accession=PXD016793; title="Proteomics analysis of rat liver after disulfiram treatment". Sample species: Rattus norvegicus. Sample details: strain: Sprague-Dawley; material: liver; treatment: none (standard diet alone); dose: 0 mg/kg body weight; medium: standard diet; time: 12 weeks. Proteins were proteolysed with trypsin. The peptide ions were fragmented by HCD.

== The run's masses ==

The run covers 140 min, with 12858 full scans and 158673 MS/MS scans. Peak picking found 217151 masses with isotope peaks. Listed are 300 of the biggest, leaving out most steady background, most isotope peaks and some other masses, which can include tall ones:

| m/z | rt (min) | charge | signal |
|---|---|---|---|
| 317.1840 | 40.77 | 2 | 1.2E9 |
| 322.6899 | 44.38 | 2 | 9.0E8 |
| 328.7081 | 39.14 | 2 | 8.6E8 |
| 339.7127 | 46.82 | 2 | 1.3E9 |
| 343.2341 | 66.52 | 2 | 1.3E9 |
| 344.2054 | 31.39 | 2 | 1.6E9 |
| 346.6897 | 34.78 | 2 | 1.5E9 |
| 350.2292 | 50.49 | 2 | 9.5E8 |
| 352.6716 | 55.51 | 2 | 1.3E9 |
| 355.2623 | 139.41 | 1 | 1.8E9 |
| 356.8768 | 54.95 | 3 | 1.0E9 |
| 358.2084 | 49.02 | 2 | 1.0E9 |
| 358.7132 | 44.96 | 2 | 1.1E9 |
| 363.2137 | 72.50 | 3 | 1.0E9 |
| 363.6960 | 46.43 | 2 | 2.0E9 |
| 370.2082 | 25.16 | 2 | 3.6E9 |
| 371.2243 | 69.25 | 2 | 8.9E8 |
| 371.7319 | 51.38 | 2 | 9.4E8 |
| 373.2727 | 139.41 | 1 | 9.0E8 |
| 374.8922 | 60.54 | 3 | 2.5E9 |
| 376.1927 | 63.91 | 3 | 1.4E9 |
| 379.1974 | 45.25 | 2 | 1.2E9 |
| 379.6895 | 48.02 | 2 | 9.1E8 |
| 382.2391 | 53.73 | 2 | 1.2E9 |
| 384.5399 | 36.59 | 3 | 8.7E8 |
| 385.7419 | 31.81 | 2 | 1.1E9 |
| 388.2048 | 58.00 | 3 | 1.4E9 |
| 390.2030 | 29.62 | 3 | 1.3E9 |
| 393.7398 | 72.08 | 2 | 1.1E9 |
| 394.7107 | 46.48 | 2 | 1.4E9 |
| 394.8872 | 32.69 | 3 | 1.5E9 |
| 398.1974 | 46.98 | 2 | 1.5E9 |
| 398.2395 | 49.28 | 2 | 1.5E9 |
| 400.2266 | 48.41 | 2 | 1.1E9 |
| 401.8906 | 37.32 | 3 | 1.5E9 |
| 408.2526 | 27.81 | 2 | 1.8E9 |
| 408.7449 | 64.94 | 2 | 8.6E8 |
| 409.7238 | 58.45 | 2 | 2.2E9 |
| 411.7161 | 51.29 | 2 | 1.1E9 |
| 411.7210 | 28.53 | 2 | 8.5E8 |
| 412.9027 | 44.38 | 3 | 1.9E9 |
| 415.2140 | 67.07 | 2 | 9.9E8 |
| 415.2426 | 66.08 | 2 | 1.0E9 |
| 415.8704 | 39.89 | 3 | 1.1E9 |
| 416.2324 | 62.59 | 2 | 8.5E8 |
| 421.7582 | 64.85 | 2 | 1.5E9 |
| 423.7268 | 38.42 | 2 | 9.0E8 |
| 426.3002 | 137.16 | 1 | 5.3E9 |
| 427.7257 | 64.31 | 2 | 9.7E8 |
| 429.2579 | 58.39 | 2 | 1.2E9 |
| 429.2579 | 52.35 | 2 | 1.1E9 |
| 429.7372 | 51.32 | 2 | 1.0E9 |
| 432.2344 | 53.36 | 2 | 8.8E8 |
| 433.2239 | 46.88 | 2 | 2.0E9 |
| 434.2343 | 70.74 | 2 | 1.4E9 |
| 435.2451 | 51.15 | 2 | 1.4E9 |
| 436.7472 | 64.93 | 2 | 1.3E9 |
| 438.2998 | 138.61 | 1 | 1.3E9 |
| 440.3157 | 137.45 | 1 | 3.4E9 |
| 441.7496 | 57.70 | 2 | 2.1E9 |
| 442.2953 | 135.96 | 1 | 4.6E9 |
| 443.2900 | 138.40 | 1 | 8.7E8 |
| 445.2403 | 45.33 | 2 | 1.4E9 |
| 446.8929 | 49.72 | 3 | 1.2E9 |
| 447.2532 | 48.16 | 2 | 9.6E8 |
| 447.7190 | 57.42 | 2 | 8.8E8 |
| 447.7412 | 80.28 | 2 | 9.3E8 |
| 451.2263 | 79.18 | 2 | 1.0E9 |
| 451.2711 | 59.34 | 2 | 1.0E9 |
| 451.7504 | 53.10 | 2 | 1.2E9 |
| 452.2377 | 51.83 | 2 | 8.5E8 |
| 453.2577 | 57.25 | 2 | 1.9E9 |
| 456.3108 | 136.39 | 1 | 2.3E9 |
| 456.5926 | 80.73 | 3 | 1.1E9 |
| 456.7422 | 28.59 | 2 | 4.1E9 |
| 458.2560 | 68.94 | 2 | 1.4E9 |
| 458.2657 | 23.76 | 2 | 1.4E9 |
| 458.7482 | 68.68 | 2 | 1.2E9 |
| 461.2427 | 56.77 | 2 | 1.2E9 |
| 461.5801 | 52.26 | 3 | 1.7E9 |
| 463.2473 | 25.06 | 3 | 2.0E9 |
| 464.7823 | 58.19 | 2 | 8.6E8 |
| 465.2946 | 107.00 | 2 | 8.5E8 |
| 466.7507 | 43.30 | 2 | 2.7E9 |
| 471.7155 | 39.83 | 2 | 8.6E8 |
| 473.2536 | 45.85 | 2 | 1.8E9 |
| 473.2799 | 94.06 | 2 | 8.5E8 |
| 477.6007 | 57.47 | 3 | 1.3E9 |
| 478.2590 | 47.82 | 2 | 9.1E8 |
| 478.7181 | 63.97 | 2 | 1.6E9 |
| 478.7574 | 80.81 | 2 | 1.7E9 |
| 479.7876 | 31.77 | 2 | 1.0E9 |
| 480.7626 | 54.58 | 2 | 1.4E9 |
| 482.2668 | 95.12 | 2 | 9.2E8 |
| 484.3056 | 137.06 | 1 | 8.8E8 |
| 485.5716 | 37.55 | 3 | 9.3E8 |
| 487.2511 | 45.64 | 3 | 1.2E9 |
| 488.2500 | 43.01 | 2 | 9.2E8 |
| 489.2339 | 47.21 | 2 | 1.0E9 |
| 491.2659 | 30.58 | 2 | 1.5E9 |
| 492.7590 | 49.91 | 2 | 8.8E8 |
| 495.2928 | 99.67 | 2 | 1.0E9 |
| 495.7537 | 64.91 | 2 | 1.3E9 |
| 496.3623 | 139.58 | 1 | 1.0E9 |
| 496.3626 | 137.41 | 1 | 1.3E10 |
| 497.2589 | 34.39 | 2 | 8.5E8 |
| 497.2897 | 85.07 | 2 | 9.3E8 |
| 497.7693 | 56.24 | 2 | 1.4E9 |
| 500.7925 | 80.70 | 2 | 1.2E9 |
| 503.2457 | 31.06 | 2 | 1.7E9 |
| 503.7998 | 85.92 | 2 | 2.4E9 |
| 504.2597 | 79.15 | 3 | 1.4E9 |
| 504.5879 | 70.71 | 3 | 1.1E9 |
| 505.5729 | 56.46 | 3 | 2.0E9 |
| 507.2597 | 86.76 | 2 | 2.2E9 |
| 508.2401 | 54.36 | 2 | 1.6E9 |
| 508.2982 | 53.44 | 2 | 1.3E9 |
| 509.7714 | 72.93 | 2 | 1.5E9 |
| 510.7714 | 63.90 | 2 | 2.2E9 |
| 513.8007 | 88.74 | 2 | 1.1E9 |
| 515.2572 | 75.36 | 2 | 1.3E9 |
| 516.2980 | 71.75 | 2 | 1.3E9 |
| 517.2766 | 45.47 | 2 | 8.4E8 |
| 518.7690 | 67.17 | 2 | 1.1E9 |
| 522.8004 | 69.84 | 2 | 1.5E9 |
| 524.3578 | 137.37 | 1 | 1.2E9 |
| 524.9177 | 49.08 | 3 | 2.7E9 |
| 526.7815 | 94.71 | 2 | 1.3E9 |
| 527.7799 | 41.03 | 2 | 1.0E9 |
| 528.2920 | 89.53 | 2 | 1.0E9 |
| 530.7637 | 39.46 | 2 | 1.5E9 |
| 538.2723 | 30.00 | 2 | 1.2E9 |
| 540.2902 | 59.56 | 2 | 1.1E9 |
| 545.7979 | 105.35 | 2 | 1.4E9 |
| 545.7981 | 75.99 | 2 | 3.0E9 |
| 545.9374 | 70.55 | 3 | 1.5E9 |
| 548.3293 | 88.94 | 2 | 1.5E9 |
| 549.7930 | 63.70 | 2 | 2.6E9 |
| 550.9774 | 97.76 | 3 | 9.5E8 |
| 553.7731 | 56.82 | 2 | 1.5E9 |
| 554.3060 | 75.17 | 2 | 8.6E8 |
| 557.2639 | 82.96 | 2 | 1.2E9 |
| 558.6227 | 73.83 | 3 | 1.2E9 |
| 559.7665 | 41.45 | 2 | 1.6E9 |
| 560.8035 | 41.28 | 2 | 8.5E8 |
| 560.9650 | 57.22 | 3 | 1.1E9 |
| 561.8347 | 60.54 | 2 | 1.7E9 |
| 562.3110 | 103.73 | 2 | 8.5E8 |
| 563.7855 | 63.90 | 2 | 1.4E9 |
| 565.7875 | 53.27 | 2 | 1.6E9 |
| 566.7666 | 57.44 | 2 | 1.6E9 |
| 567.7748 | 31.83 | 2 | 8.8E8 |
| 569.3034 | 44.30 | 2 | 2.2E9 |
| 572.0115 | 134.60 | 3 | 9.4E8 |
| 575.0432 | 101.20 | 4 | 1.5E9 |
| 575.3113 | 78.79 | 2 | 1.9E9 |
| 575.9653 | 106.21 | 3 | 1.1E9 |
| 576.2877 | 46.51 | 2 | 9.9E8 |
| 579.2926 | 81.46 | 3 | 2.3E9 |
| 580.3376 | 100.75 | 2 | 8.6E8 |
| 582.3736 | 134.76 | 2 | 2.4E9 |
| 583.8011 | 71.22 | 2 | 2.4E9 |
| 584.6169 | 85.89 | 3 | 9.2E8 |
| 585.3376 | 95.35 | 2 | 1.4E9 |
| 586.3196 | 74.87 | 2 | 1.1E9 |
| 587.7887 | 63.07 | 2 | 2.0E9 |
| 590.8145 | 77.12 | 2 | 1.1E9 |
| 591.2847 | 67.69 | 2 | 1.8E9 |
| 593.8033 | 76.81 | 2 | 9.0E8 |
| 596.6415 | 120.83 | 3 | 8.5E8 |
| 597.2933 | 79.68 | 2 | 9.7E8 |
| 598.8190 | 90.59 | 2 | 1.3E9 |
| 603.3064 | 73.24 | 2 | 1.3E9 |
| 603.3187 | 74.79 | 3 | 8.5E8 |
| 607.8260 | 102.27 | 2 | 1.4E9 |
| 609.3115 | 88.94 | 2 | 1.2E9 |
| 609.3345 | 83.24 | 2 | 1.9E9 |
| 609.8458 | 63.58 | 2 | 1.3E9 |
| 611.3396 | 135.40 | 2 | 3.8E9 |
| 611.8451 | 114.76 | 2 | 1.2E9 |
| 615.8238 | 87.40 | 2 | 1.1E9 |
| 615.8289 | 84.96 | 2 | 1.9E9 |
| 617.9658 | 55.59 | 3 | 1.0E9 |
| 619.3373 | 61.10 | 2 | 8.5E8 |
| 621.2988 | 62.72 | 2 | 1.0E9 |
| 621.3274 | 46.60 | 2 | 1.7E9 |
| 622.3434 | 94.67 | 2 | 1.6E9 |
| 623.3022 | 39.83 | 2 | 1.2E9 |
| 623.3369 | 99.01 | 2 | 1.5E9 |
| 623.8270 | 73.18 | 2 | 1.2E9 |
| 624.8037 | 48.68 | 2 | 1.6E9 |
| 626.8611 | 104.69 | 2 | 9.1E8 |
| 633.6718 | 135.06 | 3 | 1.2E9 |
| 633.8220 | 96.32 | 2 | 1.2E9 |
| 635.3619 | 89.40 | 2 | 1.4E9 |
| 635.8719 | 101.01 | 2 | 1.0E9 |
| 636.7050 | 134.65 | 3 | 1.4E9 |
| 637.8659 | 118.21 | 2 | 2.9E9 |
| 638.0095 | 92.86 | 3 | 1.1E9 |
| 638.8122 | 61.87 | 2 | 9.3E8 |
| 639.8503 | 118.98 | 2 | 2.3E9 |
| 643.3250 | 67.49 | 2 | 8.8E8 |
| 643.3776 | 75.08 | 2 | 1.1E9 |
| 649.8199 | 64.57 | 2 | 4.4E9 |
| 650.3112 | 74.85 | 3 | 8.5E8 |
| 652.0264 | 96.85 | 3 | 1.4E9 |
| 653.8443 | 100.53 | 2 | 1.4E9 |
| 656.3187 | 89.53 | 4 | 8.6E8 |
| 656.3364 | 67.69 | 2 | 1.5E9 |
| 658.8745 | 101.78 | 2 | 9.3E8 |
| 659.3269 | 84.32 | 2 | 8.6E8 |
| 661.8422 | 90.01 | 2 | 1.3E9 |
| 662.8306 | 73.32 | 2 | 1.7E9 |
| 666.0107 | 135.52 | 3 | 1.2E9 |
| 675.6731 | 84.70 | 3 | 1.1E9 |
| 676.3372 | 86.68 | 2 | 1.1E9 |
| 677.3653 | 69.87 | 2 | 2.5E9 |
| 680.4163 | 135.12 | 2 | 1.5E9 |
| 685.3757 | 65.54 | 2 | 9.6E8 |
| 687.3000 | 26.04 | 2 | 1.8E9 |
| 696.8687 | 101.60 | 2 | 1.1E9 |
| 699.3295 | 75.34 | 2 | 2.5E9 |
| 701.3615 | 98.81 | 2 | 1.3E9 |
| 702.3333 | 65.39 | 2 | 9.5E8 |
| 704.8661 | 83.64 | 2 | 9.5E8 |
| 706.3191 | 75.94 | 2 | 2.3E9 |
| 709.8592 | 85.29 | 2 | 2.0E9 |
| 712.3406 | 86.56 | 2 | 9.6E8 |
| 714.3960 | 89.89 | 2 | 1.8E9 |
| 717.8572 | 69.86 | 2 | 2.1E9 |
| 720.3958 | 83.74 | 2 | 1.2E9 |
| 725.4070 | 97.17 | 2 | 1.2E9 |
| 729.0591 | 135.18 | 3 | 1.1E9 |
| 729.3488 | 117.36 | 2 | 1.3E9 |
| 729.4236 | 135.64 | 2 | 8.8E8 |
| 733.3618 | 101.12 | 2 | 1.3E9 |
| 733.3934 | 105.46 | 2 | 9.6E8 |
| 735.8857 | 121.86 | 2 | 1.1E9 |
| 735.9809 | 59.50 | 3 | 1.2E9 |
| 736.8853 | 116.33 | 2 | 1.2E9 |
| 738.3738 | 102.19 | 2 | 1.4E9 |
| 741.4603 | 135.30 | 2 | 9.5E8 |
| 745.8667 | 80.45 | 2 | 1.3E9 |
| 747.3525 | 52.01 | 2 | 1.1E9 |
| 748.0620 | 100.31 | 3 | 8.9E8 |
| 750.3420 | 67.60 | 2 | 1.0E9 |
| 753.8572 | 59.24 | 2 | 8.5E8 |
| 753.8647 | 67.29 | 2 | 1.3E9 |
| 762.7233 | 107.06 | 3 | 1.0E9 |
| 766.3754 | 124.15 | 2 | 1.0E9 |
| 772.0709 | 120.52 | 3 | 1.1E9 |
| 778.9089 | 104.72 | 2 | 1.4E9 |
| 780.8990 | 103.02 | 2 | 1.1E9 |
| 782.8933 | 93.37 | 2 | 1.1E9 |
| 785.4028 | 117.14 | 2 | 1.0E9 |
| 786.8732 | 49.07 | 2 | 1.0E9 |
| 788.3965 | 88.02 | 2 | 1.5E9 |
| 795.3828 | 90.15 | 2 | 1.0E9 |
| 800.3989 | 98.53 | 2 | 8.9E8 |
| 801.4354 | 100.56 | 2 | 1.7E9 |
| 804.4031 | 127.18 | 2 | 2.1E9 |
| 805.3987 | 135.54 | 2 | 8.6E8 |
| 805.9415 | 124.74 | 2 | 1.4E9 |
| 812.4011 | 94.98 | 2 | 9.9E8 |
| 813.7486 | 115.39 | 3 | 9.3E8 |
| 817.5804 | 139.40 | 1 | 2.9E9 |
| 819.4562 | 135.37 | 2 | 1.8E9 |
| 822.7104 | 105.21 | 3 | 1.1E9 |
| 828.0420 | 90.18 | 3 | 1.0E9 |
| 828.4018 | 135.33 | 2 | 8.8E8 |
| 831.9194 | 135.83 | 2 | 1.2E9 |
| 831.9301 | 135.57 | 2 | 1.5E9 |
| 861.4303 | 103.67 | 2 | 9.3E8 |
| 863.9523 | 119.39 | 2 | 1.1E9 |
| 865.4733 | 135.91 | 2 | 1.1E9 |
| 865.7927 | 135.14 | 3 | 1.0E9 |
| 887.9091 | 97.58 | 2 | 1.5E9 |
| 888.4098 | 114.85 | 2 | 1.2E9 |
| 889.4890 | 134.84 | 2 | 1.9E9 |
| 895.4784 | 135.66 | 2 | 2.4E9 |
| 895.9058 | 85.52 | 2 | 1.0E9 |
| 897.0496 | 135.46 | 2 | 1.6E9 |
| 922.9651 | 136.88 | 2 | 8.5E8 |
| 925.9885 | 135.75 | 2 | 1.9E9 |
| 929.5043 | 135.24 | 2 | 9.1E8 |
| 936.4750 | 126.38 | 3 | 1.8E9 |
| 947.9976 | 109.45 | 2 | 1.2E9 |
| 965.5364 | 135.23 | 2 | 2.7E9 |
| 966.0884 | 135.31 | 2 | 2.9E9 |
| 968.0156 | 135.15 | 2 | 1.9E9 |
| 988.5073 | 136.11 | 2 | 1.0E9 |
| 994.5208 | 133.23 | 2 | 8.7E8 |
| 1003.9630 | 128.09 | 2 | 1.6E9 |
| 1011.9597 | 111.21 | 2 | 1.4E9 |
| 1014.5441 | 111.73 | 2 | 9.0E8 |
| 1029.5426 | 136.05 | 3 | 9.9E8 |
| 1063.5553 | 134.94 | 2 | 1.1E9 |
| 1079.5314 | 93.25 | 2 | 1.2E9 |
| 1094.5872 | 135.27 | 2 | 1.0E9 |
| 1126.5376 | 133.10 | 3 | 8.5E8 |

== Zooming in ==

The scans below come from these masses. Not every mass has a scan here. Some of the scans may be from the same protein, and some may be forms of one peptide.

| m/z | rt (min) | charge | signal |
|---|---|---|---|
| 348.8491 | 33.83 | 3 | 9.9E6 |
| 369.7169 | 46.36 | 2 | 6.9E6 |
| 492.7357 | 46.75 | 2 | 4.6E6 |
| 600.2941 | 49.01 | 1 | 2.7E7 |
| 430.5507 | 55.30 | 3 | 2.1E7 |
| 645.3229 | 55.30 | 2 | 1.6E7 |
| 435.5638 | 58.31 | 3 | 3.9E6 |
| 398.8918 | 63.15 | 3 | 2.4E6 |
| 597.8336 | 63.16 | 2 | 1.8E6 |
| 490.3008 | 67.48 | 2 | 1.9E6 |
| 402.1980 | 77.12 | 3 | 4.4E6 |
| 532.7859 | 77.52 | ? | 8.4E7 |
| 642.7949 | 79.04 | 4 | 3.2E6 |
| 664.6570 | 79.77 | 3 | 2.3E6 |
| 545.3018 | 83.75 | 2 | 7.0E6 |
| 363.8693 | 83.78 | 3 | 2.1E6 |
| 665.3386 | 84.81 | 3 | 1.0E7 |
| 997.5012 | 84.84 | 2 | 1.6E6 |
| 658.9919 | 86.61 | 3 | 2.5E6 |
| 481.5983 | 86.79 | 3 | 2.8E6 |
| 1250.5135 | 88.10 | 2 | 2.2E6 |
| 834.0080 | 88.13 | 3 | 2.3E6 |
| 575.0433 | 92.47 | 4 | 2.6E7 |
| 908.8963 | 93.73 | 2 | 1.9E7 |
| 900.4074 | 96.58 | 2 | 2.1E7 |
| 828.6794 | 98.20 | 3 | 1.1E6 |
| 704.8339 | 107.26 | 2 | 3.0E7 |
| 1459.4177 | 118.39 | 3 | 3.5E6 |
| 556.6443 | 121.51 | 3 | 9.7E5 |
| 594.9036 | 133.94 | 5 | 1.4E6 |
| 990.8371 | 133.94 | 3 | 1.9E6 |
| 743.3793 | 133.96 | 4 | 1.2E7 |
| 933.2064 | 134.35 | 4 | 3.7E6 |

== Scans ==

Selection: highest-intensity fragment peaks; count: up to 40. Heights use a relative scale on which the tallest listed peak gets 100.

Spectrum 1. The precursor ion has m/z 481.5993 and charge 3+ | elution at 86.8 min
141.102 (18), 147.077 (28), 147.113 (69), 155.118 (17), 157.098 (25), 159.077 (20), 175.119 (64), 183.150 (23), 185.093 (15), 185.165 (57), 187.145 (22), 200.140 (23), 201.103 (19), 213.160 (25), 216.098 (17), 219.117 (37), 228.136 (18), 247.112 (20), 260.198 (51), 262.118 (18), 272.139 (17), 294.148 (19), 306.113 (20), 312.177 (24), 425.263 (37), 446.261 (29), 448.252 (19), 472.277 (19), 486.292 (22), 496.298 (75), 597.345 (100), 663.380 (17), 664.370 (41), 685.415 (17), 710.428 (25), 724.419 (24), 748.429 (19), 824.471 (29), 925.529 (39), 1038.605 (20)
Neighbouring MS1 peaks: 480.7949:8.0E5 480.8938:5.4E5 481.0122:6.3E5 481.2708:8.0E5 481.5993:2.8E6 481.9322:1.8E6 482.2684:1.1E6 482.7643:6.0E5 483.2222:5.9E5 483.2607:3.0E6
Top candidate: GTM[Oxidation]VLTNLTALHR
Confidence: 99%
Close rivals: none found
Labelled peaks:
mz,ion
159.077,b2
175.119,y1
306.113,b3
312.177,y2
425.263,y3
496.298,y4
597.345,y5
710.428,y6
824.471,y7
925.529,y8
1038.605,y9

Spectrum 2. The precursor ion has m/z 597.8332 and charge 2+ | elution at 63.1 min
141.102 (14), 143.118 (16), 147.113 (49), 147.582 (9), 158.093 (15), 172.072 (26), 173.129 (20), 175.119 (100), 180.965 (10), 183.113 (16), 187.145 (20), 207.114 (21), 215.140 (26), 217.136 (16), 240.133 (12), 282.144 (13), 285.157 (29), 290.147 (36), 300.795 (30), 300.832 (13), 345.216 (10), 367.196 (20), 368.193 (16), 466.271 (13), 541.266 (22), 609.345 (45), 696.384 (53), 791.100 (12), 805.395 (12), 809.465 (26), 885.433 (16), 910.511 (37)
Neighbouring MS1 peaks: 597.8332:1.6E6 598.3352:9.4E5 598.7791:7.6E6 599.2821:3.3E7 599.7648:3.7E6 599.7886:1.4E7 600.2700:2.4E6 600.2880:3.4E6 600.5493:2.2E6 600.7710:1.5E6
Top candidate: NGLTLSPVTHR
Confidence: 99%
Close rivals: none found
Labelled peaks:
mz,ion
158.093,y1-NH3
172.072,b2
175.119,y1
187.145,internal-LT-CO
215.140,internal-LT
285.157,b3
368.193,b4-H2O
609.345,y5
696.384,y6
809.465,y7
910.511,y8

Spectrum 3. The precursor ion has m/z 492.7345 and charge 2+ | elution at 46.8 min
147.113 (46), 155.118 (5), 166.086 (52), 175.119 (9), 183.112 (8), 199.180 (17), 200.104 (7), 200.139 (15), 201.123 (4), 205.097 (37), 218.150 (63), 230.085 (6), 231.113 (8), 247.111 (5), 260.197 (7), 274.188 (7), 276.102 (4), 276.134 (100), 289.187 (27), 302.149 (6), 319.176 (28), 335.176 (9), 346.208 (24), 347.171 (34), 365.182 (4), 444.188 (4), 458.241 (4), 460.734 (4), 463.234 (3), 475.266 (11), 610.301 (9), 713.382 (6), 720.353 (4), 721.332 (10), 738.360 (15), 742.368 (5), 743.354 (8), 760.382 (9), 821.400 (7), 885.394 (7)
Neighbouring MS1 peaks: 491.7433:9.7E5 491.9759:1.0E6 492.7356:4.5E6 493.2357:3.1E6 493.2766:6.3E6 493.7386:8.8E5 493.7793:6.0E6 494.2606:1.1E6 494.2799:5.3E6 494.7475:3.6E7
Top candidate: VM[Oxidation]QFQGMK
Confidence: 99%
Close rivals: none found
Labelled peaks:
mz,ion
147.113,y1
183.112,b2-CH4SO
247.111,b2
335.176,y3
347.171,a3
458.241,b4-CH4SO
460.734,p-CH4SO^2+
463.234,y4
610.301,y5
721.332,y6-NH3
738.360,y6
821.400,y7-CH4SO
885.394,y7

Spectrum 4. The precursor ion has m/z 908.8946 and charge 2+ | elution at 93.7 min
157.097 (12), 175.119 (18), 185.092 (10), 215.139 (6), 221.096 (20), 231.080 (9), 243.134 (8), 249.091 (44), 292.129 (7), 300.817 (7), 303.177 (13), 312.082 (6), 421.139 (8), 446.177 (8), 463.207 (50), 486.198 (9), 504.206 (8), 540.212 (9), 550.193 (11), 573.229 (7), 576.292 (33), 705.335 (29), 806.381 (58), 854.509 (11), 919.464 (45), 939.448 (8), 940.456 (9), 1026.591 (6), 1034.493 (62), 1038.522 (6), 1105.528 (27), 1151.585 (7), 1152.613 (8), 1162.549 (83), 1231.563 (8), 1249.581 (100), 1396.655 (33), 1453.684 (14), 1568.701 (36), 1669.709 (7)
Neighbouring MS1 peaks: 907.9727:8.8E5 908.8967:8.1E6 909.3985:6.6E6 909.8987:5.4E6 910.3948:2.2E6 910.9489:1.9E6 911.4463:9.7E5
Top candidate: M[Oxidation]TN[Deamidated]GFSGADLTEIC[Carbamidomethyl]QR
Confidence: 99%
Close rivals: none found
Labelled peaks:
mz,ion
175.119,y1
185.092,b2-CH4SO
215.139,internal-LT
221.096,a2
231.080,b2-H2O
243.134,internal-EI
249.091,b2
292.129,internal-GFS
303.177,y2
421.139,b4
446.177,y3-NH3
463.207,y3
504.206,b5-CH4SO
550.193,b5-H2O
576.292,y4
705.335,y5
806.381,y6
919.464,y7
1034.493,y8
1105.528,y9
1162.549,y10
1231.563,y11-H2O
1249.581,y11
1396.655,y12
1453.684,y13
1568.701,y14

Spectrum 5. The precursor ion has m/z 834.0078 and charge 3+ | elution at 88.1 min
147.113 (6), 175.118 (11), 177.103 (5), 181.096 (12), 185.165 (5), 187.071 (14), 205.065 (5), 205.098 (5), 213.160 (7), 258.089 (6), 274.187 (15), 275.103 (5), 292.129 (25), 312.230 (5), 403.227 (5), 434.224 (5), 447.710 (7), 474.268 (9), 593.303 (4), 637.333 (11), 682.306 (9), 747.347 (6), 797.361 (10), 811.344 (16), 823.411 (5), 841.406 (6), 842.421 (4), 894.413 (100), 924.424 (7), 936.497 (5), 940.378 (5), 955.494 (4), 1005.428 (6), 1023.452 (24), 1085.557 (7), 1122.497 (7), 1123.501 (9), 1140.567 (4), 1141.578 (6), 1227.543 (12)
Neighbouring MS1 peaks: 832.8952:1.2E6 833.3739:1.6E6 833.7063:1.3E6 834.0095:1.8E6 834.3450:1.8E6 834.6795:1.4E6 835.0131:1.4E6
Top candidate: YQYGGNQEGEM[Oxidation]GFEPC[Carbamidomethyl]YAEVR
Confidence: 99%
Close rivals: none found
Labelled peaks:
mz,ion
175.118,y1
177.103,internal-GF-CO
187.071,internal-EG
205.065,internal-M[Oxidation]G
205.098,internal-GF
258.089,internal-PC[Carbamidomethyl]
274.187,y2
275.103,b2-NH3
292.129,b2
403.227,y3
447.710,y7^2+
474.268,y4
637.333,y5
797.361,y6
811.344,b7
894.413,y7
940.378,b8
1023.452,y8
1227.543,y10

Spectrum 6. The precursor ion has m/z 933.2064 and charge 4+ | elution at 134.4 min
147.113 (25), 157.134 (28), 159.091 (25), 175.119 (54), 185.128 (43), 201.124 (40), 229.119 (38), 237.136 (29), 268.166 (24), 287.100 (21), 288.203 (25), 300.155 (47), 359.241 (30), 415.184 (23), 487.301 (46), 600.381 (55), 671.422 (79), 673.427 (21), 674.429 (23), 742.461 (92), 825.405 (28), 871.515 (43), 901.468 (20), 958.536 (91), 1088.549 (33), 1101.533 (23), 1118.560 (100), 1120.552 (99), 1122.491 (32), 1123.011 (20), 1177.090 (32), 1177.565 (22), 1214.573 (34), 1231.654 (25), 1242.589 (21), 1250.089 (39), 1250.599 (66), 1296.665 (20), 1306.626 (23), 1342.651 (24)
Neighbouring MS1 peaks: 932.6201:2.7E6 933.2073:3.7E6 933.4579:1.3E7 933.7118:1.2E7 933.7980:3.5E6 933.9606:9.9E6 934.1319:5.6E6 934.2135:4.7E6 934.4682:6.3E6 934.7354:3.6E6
Top candidate: LADDVDLEQVANETH[Carbamidomethyl]GHVGADLAALC[Carbamidomethyl]SEAALQAIR
Confidence: 15%
Close rivals: LADDVDLEQVANETHGH[Carbamidomethyl]VGADLAALC[Carbamidomethyl]SEAALQAIR - 15%
Positional isomers that this scan does not fully resolve.
Labelled peaks under the best match:
mz,ion
157.134,a2
175.119,y1
185.128,b2
201.124,internal-DL-CO
229.119,internal-DL
237.136,internal-HV
288.203,y2
300.155,b3
359.241,y3
415.184,b4
487.301,y4
600.381,y5
671.422,y6
742.461,y7
871.515,y8
958.536,y9
1101.533,y10-NH3
1118.560,y10
1214.573,b23^2+
1231.654,y11
1250.089,b24^2+
1250.599,b24^2+ iso1
1306.626,b25^2+

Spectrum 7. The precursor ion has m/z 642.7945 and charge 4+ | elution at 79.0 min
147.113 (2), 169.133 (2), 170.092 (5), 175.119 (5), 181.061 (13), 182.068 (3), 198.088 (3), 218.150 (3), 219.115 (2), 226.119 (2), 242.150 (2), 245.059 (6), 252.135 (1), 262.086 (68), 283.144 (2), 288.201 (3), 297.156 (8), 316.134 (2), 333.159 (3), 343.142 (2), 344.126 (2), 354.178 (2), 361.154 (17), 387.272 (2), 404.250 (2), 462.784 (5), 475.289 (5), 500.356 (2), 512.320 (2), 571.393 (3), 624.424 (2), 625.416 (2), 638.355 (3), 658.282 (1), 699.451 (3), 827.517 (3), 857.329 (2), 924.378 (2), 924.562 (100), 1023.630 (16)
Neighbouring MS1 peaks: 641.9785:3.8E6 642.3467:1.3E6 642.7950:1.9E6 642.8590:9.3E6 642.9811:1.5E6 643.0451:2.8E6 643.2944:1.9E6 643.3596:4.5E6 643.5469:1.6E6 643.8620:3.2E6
Top candidate: EEFAHTC[Carbamidomethyl]PEDKEIENTYASVAK
Confidence: 60%
Close rivals: none found
Labelled peaks:
mz,ion
147.113,y1
218.150,y2
404.250,y4
475.289,y5
638.355,y6
857.329,b7-H2O

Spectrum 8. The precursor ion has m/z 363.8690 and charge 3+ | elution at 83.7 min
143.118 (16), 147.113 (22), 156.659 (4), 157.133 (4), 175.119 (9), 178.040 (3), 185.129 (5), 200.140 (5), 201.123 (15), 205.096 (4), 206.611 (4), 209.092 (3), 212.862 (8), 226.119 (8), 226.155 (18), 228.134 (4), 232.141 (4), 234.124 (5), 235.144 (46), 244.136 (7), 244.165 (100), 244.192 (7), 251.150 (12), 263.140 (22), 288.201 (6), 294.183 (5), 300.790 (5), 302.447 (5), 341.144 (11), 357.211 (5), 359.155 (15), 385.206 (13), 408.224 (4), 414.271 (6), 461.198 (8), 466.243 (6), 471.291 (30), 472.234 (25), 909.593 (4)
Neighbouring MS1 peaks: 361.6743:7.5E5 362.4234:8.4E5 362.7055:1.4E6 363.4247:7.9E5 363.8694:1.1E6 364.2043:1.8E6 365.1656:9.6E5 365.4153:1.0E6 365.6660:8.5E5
Top candidate: DKDLFGGLPK
Confidence: 99%
Close rivals: none found
Labelled peaks:
mz,ion
147.113,y1
205.096,internal-FG
226.119,b2-H2O
226.155,y2-H2O
228.134,internal-GGL
244.165,y2
341.144,b3-H2O
357.211,internal-KDL
359.155,b3
414.271,y4
471.291,y5
472.234,b4

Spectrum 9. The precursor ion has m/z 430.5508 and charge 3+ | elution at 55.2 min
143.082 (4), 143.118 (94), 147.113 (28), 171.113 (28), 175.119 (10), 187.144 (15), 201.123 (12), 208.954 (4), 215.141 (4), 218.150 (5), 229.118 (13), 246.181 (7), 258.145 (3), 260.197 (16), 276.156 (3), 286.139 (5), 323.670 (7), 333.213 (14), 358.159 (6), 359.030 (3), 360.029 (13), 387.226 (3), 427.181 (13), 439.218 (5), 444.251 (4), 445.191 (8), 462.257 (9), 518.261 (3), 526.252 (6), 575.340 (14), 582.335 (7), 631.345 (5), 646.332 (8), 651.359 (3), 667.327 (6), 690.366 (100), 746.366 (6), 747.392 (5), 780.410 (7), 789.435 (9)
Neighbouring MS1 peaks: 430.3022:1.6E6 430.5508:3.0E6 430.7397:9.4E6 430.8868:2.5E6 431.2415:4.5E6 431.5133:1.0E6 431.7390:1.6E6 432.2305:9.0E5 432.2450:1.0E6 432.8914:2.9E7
Top candidate: AAETHLIDYEK
Confidence: 90%
Close rivals: none found
Labelled peaks:
mz,ion
143.082,b2
147.113,y1
258.145,y2-H2O
276.156,y2
439.218,y3
667.327,y5
780.410,y6

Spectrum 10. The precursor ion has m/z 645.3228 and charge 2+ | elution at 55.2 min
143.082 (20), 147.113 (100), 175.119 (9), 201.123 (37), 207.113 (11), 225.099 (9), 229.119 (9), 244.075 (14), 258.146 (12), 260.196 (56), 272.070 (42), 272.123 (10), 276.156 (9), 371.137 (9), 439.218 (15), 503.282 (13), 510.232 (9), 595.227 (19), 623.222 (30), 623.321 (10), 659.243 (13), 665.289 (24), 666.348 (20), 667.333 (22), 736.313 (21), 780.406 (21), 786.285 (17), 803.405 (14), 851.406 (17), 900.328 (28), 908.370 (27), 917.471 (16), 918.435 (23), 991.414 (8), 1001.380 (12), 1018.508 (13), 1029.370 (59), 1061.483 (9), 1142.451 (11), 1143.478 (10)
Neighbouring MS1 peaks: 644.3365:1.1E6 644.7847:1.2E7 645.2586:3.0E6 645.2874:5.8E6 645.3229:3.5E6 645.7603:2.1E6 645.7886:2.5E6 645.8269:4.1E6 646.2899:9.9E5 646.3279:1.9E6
Same neutral mass as scan 9, in a different charge state and at about the same time. Recurring here: that scan's b2, y1, y2, y3, y5 and y6.
Top candidate: AAETHLIDYEK
Confidence: 99%
Close rivals: none found
Labelled peaks:
mz,ion
143.082,b2
147.113,y1
258.146,y2-H2O
272.123,b3
276.156,y2
439.218,y3
510.232,b5
623.321,b6
667.333,y5
780.406,y6
917.471,y7
1018.508,y8

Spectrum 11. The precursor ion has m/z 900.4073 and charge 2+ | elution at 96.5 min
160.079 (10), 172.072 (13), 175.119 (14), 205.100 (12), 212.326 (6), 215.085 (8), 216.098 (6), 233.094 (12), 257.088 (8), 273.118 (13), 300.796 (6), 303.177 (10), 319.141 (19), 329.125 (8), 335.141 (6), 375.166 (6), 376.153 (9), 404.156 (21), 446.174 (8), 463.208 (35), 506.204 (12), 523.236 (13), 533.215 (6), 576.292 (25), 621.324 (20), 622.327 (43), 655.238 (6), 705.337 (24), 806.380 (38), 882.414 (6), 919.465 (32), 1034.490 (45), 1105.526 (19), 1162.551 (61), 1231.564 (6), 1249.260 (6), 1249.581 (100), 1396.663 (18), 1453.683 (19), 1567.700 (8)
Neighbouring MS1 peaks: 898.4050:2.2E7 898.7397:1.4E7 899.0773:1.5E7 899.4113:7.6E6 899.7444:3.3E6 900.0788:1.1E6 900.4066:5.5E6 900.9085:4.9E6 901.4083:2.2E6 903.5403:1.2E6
Relative to scan 4, the neutral mass is about 16.97 Da lighter. The peaks in common include scan 4's y6, y7, y8, y9, y10, y11, y12 and y13. Shifted by that mass: scan 4's b4 to 404.156.
Top candidate: MTNGFSGADLTEIC[Carbamidomethyl]QR
Confidence: 99%
Close rivals: none found
Labelled peaks:
mz,ion
172.072,internal-NG
175.119,y1
205.100,a2
215.085,b2-H2O
216.098,internal-TN
233.094,b2
273.118,internal-TNG
303.177,y2
319.141,a3
329.125,b3-H2O
404.156,b4
446.174,y3-NH3
463.208,y3
533.215,b5-H2O
576.292,y4
705.337,y5
806.380,y6
919.465,y7
1034.490,y8
1105.526,y9
1162.551,y10
1231.564,y11-H2O
1249.581,y11
1396.663,y12
1453.683,y13
1567.700,y14

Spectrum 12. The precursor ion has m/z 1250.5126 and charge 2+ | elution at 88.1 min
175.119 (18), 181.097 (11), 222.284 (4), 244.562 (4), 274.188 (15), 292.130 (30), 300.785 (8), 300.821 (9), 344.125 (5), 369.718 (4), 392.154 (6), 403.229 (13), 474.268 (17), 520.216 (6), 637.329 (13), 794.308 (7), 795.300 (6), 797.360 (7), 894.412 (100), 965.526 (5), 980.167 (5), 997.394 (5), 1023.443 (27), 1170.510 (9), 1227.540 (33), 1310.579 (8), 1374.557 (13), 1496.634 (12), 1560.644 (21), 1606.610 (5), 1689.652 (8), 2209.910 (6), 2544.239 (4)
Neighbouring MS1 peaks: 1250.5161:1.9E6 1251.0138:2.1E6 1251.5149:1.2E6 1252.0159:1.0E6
Same neutral mass as scan 5, at another charge and at about the same time. Shared peaks include scan 5's y2, y3, y4, y5, y6, y7, y8 and y10.
Top candidate: YQYGGNQEGEM[Oxidation]GFEPC[Carbamidomethyl]YAEVR
Confidence: 99%
Close rivals: none found
Labelled peaks:
mz,ion
175.119,y1
274.188,y2
292.130,b2
392.154,internal-YGGN
403.229,y3
474.268,y4
637.329,y5
794.308,b7-NH3
797.360,y6
894.412,y7
997.394,b9
1023.443,y8
1170.510,y9
1227.540,y10
1310.579,y11-CH4SO
1374.557,y11
1560.644,y13
1606.610,b14

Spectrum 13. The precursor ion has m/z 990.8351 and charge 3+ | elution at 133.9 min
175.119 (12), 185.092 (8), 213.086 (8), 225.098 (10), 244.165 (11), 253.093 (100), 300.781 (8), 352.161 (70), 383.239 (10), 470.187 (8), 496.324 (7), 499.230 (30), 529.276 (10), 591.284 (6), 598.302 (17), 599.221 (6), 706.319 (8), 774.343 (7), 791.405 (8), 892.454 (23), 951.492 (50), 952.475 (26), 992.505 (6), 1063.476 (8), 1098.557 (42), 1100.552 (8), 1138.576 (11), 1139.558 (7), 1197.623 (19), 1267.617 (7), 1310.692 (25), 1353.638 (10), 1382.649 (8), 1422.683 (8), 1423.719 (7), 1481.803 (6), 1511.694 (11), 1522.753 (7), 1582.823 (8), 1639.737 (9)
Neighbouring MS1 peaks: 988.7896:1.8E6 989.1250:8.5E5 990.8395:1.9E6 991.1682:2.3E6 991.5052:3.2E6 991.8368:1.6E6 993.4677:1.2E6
Top candidate: DHVFVYFTDHGATGILVFPNEDLHVK
Confidence: 90%
Close rivals: none found
Labelled peaks:
mz,ion
225.098,a2
253.093,b2
352.161,b3
383.239,y3
496.324,y4
499.230,b4
598.302,b5
706.319,internal-PNEDLH
774.343,b14^2+
951.492,y8
1098.557,y9
1197.623,y10

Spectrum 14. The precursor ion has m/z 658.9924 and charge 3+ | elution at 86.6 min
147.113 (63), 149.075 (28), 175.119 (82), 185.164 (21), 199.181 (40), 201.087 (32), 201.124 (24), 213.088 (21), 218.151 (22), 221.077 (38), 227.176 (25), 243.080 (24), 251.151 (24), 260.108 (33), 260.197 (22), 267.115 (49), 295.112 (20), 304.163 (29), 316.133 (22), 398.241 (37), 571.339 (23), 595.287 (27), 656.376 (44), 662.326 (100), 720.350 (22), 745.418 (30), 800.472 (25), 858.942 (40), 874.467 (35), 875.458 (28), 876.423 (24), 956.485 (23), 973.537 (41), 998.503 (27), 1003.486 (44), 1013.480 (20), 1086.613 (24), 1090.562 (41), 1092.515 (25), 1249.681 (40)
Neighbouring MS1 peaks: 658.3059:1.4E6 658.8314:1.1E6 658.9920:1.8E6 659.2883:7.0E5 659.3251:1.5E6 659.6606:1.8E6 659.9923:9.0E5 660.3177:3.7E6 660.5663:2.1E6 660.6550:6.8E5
Top candidate: MQEEAHYLVEAIREEK
Confidence: 90%
Close rivals: none found
Labelled peaks:
mz,ion
147.113,y1
243.080,b2-NH3
260.108,b2
656.376,y5-H2O
745.418,y6
874.467,y7
973.537,y8
1086.613,y9
1249.681,y10

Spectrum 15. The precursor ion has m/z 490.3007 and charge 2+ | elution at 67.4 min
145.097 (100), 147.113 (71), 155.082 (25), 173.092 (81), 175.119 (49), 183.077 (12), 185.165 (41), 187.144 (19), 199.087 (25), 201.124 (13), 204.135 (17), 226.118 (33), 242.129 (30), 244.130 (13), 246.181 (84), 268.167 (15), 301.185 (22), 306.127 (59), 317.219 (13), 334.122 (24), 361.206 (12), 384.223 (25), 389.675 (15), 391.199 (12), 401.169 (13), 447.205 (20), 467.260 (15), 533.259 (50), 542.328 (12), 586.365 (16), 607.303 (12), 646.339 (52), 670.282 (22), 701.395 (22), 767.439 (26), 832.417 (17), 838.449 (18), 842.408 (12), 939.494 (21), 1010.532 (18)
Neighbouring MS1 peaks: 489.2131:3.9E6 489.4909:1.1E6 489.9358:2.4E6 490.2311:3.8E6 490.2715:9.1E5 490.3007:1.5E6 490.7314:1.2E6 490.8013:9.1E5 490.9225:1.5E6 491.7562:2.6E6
Top candidate: VLPQLQPGK
Confidence: 98%
Close rivals: none found
Labelled peaks:
mz,ion
147.113,y1
185.165,a2
204.135,y2
301.185,y3
384.223,y7^2+
542.328,y5
767.439,y7
Probable co-eluting peptide: TAATIATHDLQAVR, 3+, precursor 489.94. Ions: b2 173.092, y1 175.119, b3 244.130, y5 586.365, y6 701.395, y7 838.449, y8 939.494, y9 1010.532

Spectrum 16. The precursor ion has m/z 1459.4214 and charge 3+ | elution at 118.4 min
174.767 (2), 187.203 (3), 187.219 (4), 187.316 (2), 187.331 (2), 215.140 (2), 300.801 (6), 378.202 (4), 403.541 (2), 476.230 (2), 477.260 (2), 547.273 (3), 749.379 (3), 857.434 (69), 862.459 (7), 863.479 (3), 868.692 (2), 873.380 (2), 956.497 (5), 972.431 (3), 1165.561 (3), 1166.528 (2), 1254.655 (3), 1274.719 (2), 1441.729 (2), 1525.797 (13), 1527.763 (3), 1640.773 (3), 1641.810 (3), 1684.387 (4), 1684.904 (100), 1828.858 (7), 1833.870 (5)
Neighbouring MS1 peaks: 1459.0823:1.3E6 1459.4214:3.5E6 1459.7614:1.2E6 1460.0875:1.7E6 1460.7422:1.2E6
Top candidate: unknown

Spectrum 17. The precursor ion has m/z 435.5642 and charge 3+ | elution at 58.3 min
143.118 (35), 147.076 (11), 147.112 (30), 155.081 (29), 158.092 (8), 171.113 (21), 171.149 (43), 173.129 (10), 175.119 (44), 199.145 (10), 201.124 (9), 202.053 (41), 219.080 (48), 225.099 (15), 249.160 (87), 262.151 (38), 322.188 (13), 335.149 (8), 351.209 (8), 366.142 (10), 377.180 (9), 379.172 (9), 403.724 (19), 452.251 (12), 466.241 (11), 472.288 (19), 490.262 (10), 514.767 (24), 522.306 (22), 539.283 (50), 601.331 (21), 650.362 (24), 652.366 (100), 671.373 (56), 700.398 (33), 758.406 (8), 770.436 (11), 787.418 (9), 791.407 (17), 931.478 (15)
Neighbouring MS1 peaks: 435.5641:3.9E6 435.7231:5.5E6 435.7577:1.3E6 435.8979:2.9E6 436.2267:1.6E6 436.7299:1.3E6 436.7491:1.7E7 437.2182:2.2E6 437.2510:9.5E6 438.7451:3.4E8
Top candidate: YIPGSHQTVFR
Confidence: 99%
Close rivals: none found
Labelled peaks:
mz,ion
158.092,y1-NH3
175.119,y1
249.160,a2
322.188,y2
379.172,internal-PGSH
466.241,y8^2+
514.767,y9^2+
522.306,y4
650.362,y5
787.418,y6
931.478,y8

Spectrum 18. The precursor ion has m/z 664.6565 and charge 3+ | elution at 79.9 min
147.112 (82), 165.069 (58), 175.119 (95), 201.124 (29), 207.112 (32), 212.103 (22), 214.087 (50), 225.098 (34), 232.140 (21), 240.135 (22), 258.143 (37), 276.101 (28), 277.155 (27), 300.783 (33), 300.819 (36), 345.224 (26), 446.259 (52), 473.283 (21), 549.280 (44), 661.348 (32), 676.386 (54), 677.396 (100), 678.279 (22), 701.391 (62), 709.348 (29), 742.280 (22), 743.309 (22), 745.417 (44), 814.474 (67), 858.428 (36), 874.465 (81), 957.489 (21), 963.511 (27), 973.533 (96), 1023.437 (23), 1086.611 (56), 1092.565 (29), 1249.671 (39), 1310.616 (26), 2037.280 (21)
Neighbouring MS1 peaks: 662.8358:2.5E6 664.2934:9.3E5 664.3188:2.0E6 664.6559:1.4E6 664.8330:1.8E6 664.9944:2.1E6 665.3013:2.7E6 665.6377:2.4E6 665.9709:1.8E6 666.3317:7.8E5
Top candidate: M[Oxidation]QEEAHYLVEAIREEK with an M+1 precursor
Confidence: 90%
Close rivals: none found
Labelled peaks:
mz,ion
147.112,y1
212.103,b2-CH4SO
258.143,y2-H2O
276.101,b2
678.279,b6-CH4SO
742.280,b6
745.417,y6
858.428,y14^2+
874.465,y7
973.533,y8
1086.611,y9
1249.671,y10

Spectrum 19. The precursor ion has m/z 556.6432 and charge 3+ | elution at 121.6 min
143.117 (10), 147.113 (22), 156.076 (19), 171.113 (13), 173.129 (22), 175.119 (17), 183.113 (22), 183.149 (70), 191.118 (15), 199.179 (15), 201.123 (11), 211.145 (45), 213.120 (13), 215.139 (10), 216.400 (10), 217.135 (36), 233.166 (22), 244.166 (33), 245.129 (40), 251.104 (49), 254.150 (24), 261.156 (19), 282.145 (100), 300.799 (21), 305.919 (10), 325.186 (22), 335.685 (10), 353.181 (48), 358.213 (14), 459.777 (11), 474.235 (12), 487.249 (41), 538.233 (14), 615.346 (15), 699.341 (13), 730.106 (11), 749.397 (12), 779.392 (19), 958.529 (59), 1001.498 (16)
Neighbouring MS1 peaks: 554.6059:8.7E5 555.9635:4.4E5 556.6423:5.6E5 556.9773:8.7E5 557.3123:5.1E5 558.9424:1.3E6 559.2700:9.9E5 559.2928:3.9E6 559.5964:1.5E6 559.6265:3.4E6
Top candidate: no reliable match

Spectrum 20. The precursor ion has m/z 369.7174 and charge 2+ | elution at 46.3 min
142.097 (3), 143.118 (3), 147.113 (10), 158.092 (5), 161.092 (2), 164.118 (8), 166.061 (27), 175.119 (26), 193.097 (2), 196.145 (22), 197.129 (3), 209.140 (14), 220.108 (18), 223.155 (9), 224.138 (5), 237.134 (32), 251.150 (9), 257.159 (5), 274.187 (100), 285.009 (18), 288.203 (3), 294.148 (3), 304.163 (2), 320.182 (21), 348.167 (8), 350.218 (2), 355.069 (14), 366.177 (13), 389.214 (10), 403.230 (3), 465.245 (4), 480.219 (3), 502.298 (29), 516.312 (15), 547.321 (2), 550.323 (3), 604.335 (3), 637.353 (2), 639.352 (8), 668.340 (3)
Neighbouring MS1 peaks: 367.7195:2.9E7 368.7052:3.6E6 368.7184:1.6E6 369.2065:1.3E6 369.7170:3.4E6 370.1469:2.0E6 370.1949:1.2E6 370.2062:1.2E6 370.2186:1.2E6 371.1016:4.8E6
Top candidate: VHLNGAK
Confidence: 95%
Close rivals: none found
Labelled peaks:
mz,ion
147.113,y1
209.140,a2
237.134,b2
257.159,y3-H2O
320.182,y6^2+
350.218,b3
389.214,y4
502.298,y5
639.352,y6

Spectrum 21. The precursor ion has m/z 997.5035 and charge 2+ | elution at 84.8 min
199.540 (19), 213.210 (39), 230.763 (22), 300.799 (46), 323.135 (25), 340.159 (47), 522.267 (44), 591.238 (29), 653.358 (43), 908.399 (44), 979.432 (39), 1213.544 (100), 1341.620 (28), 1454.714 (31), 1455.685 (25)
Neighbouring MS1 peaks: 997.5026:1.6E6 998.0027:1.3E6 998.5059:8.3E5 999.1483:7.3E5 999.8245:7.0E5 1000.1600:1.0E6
Top candidate: NPQSILKPHAPTYNDEGL
Confidence: 90%
Close rivals: none found
Labelled peaks:
mz,ion
323.135,b3-NH3
340.159,b3
522.267,b5-H2O
591.238,internal-PTYND
653.358,b6
908.399,y8
979.432,y9
1213.544,y11
1341.620,y12
1454.714,y13

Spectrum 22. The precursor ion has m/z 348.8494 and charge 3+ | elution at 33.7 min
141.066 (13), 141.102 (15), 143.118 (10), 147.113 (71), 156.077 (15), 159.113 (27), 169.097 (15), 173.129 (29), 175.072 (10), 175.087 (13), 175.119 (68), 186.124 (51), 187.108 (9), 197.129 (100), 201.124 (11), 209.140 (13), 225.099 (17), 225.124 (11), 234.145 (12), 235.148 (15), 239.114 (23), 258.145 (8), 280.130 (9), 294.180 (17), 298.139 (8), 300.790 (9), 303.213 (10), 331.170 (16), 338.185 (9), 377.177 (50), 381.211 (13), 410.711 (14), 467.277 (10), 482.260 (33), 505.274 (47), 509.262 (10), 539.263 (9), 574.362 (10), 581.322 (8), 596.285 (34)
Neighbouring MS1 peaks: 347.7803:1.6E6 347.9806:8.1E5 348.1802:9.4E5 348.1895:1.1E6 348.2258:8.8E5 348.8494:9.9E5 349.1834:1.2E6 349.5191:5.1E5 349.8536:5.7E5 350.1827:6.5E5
Top candidate: not identified

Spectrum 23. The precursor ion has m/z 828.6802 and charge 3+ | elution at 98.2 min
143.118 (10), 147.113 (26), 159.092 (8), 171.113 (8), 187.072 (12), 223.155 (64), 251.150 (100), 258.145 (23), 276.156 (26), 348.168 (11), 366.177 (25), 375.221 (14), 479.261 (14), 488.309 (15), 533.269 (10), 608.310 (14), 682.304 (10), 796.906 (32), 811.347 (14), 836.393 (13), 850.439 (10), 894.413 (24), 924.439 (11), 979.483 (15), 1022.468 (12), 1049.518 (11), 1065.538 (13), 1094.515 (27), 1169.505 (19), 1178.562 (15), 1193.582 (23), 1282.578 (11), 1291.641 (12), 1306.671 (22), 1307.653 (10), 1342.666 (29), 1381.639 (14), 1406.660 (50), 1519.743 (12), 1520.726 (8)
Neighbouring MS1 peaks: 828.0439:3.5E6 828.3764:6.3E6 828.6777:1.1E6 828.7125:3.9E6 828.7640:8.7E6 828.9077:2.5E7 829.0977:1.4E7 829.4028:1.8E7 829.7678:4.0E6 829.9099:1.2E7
Top candidate: YQYGGNQEGEMGFEPC[Carbamidomethyl]YAEVR
Confidence: 60%
Close rivals: none found
Labelled peaks:
mz,ion
811.347,b7
894.413,y7
Probable co-eluting peptide: LGIQTDDKGHILVDEFQNTNVK, 3+, precursor 828.76. Ions: y1 147.113, b2 171.113, y7 850.439, y8 979.483, b10 1065.538, y9 1094.515, y10 1193.582, y11 1306.671

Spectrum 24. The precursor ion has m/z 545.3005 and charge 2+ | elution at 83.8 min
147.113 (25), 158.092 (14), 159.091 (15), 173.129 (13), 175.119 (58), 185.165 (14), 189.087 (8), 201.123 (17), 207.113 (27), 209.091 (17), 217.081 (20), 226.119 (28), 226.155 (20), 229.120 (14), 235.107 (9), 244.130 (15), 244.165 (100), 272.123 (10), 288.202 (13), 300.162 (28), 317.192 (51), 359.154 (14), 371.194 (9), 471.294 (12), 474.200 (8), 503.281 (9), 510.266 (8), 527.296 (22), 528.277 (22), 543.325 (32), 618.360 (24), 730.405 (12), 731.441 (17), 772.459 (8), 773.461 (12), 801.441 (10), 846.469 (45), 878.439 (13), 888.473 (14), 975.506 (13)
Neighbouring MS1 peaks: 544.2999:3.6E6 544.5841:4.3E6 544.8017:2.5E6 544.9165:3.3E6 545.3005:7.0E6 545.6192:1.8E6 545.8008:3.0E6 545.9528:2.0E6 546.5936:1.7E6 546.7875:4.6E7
The same neutral mass as scan 8, at another charge and at about the same time. The peaks in common include scan 8's b3, y1, y2 and y5.
Top candidate: DKDLFGGLPK
Confidence: 99%
Close rivals: none found
Labelled peaks:
mz,ion
147.113,y1
226.119,b2-H2O
226.155,y2-H2O
244.130,b2
244.165,y2
359.154,b3
471.294,y5
618.360,y6
731.441,y7
846.469,y8

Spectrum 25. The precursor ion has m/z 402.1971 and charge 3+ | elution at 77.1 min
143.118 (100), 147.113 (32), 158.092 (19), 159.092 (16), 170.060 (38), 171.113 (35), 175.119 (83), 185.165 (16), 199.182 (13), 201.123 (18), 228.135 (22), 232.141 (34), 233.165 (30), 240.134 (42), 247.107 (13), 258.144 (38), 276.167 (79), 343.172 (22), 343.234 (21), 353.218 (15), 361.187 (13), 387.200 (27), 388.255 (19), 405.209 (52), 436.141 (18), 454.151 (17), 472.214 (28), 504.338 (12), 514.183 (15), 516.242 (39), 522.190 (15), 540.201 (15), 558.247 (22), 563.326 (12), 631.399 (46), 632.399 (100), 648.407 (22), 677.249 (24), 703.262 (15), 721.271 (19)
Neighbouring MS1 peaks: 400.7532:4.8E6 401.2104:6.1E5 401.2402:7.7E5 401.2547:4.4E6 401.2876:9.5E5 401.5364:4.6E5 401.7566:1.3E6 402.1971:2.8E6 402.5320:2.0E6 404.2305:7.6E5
Top candidate: unidentified

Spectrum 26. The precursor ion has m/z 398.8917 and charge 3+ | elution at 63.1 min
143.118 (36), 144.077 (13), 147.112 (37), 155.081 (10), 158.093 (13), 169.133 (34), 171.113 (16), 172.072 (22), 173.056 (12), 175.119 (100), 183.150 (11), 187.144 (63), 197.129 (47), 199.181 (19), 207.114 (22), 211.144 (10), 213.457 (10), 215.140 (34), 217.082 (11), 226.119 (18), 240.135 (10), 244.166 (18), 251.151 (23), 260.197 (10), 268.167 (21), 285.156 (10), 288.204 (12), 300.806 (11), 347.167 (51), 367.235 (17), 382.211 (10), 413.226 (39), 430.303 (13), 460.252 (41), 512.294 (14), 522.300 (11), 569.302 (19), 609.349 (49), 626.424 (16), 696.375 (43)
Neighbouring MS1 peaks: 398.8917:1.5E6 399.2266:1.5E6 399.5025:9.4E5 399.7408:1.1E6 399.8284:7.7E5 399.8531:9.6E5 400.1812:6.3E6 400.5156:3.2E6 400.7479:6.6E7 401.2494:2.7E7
Same neutral mass as scan 2, in a different charge state and at about the same time. Recurring here: scan 2's b2, b3, y1, y5 and y6.
Top candidate: NGLTLSPVTHR
Confidence: 99%
Close rivals: none found
Labelled peaks:
mz,ion
144.077,a2
158.093,y1-NH3
172.072,b2
175.119,y1
207.114,y3^2+
285.156,b3
413.226,y3
512.294,y4
609.349,y5
696.375,y6

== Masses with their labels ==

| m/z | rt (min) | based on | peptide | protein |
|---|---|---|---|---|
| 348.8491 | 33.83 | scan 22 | unlabelled | - |
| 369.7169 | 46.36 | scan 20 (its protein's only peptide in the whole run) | VHLNGAK | Mtmr7 (rests on one peptide) |
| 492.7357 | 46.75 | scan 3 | VM[Oxidation]QFQGMK | Lgmn |
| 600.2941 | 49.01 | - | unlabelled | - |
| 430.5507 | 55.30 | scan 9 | AAETHLIDYEK | Entpd5 |
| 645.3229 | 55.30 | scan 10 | AAETHLIDYEK | Entpd5 |
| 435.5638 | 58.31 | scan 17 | YIPGSHQTVFR | CYP2J4 |
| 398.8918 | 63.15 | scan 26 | NGLTLSPVTHR | CYP2J4 |
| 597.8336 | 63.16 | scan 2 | NGLTLSPVTHR | CYP2J4 |
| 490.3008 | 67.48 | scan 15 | VLPQLQPGK | Gucy1b1 |
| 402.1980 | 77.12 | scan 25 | unlabelled | - |
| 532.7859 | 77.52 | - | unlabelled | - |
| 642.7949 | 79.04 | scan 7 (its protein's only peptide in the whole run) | EEFAHTC[Carbamidomethyl]PEDKEIENTYASVAK (uncertain) | Clic2, if the peptide is right (rests on one peptide) |
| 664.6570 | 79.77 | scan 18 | M[Oxidation]QEEAHYLVEAIREEK with an M+1 precursor | CYP2J4 |
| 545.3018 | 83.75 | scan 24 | DKDLFGGLPK | Man1a1 |
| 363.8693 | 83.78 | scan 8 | DKDLFGGLPK | Man1a1 |
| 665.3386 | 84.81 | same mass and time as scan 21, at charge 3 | NPQSILKPHAPTYNDEGL | Uqcc1 |
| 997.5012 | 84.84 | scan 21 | NPQSILKPHAPTYNDEGL | Uqcc1 |
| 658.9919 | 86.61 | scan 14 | MQEEAHYLVEAIREEK | CYP2J4 |
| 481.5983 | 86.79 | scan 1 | GTM[Oxidation]VLTNLTALHR | CYP2J4 |
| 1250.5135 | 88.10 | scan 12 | YQYGGNQEGEM[Oxidation]GFEPC[Carbamidomethyl]YAEVR | Entpd5 |
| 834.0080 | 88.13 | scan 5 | YQYGGNQEGEM[Oxidation]GFEPC[Carbamidomethyl]YAEVR | Entpd5 |
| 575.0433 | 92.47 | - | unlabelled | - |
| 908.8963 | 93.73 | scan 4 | M[Oxidation]TN[Deamidated]GFSGADLTEIC[Carbamidomethyl]QR | Vcp |
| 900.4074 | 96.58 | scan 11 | MTNGFSGADLTEIC[Carbamidomethyl]QR | Vcp |
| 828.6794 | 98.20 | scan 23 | YQYGGNQEGEMGFEPC[Carbamidomethyl]YAEVR (uncertain) | Entpd5, if the peptide is right |
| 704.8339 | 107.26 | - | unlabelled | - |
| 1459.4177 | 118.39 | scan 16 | unlabelled | - |
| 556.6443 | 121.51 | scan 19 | unlabelled | - |
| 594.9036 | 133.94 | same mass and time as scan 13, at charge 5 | DHVFVYFTDHGATGILVFPNEDLHVK | Lgmn |
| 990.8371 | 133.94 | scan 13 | DHVFVYFTDHGATGILVFPNEDLHVK | Lgmn |
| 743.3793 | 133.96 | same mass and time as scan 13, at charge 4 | DHVFVYFTDHGATGILVFPNEDLHVK | Lgmn |
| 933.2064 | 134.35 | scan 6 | LADDVDLEQVANETH[Carbamidomethyl]GHVGADLAALC[Carbamidomethyl]SEAALQAIR (only a guess) | Vcp, if the peptide is right |

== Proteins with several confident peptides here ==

- Scans 1, 2, 14, 17, 18 and 26: 4 peptides of Cytochrome P450 2J4 (CYP2J4, Q9QXF7). These scans cover residues 159-174, 239-249, 397-409 and 484-494 of its 501 residues.
- Scans 3 and 13: 2 peptides of Legumain (Lgmn, Q9R0J8). These scans cover residues 141-166 and 282-289 of its 435 residues.
- Scans 5, 9, 10 and 12: 2 peptides of Ectonucleoside triphosphate diphosphohydrolase 5 (Entpd5, Q6P6S9). These scans cover residues 287-307 and 335-345 of its 427 residues. Scan 23 may belong here too.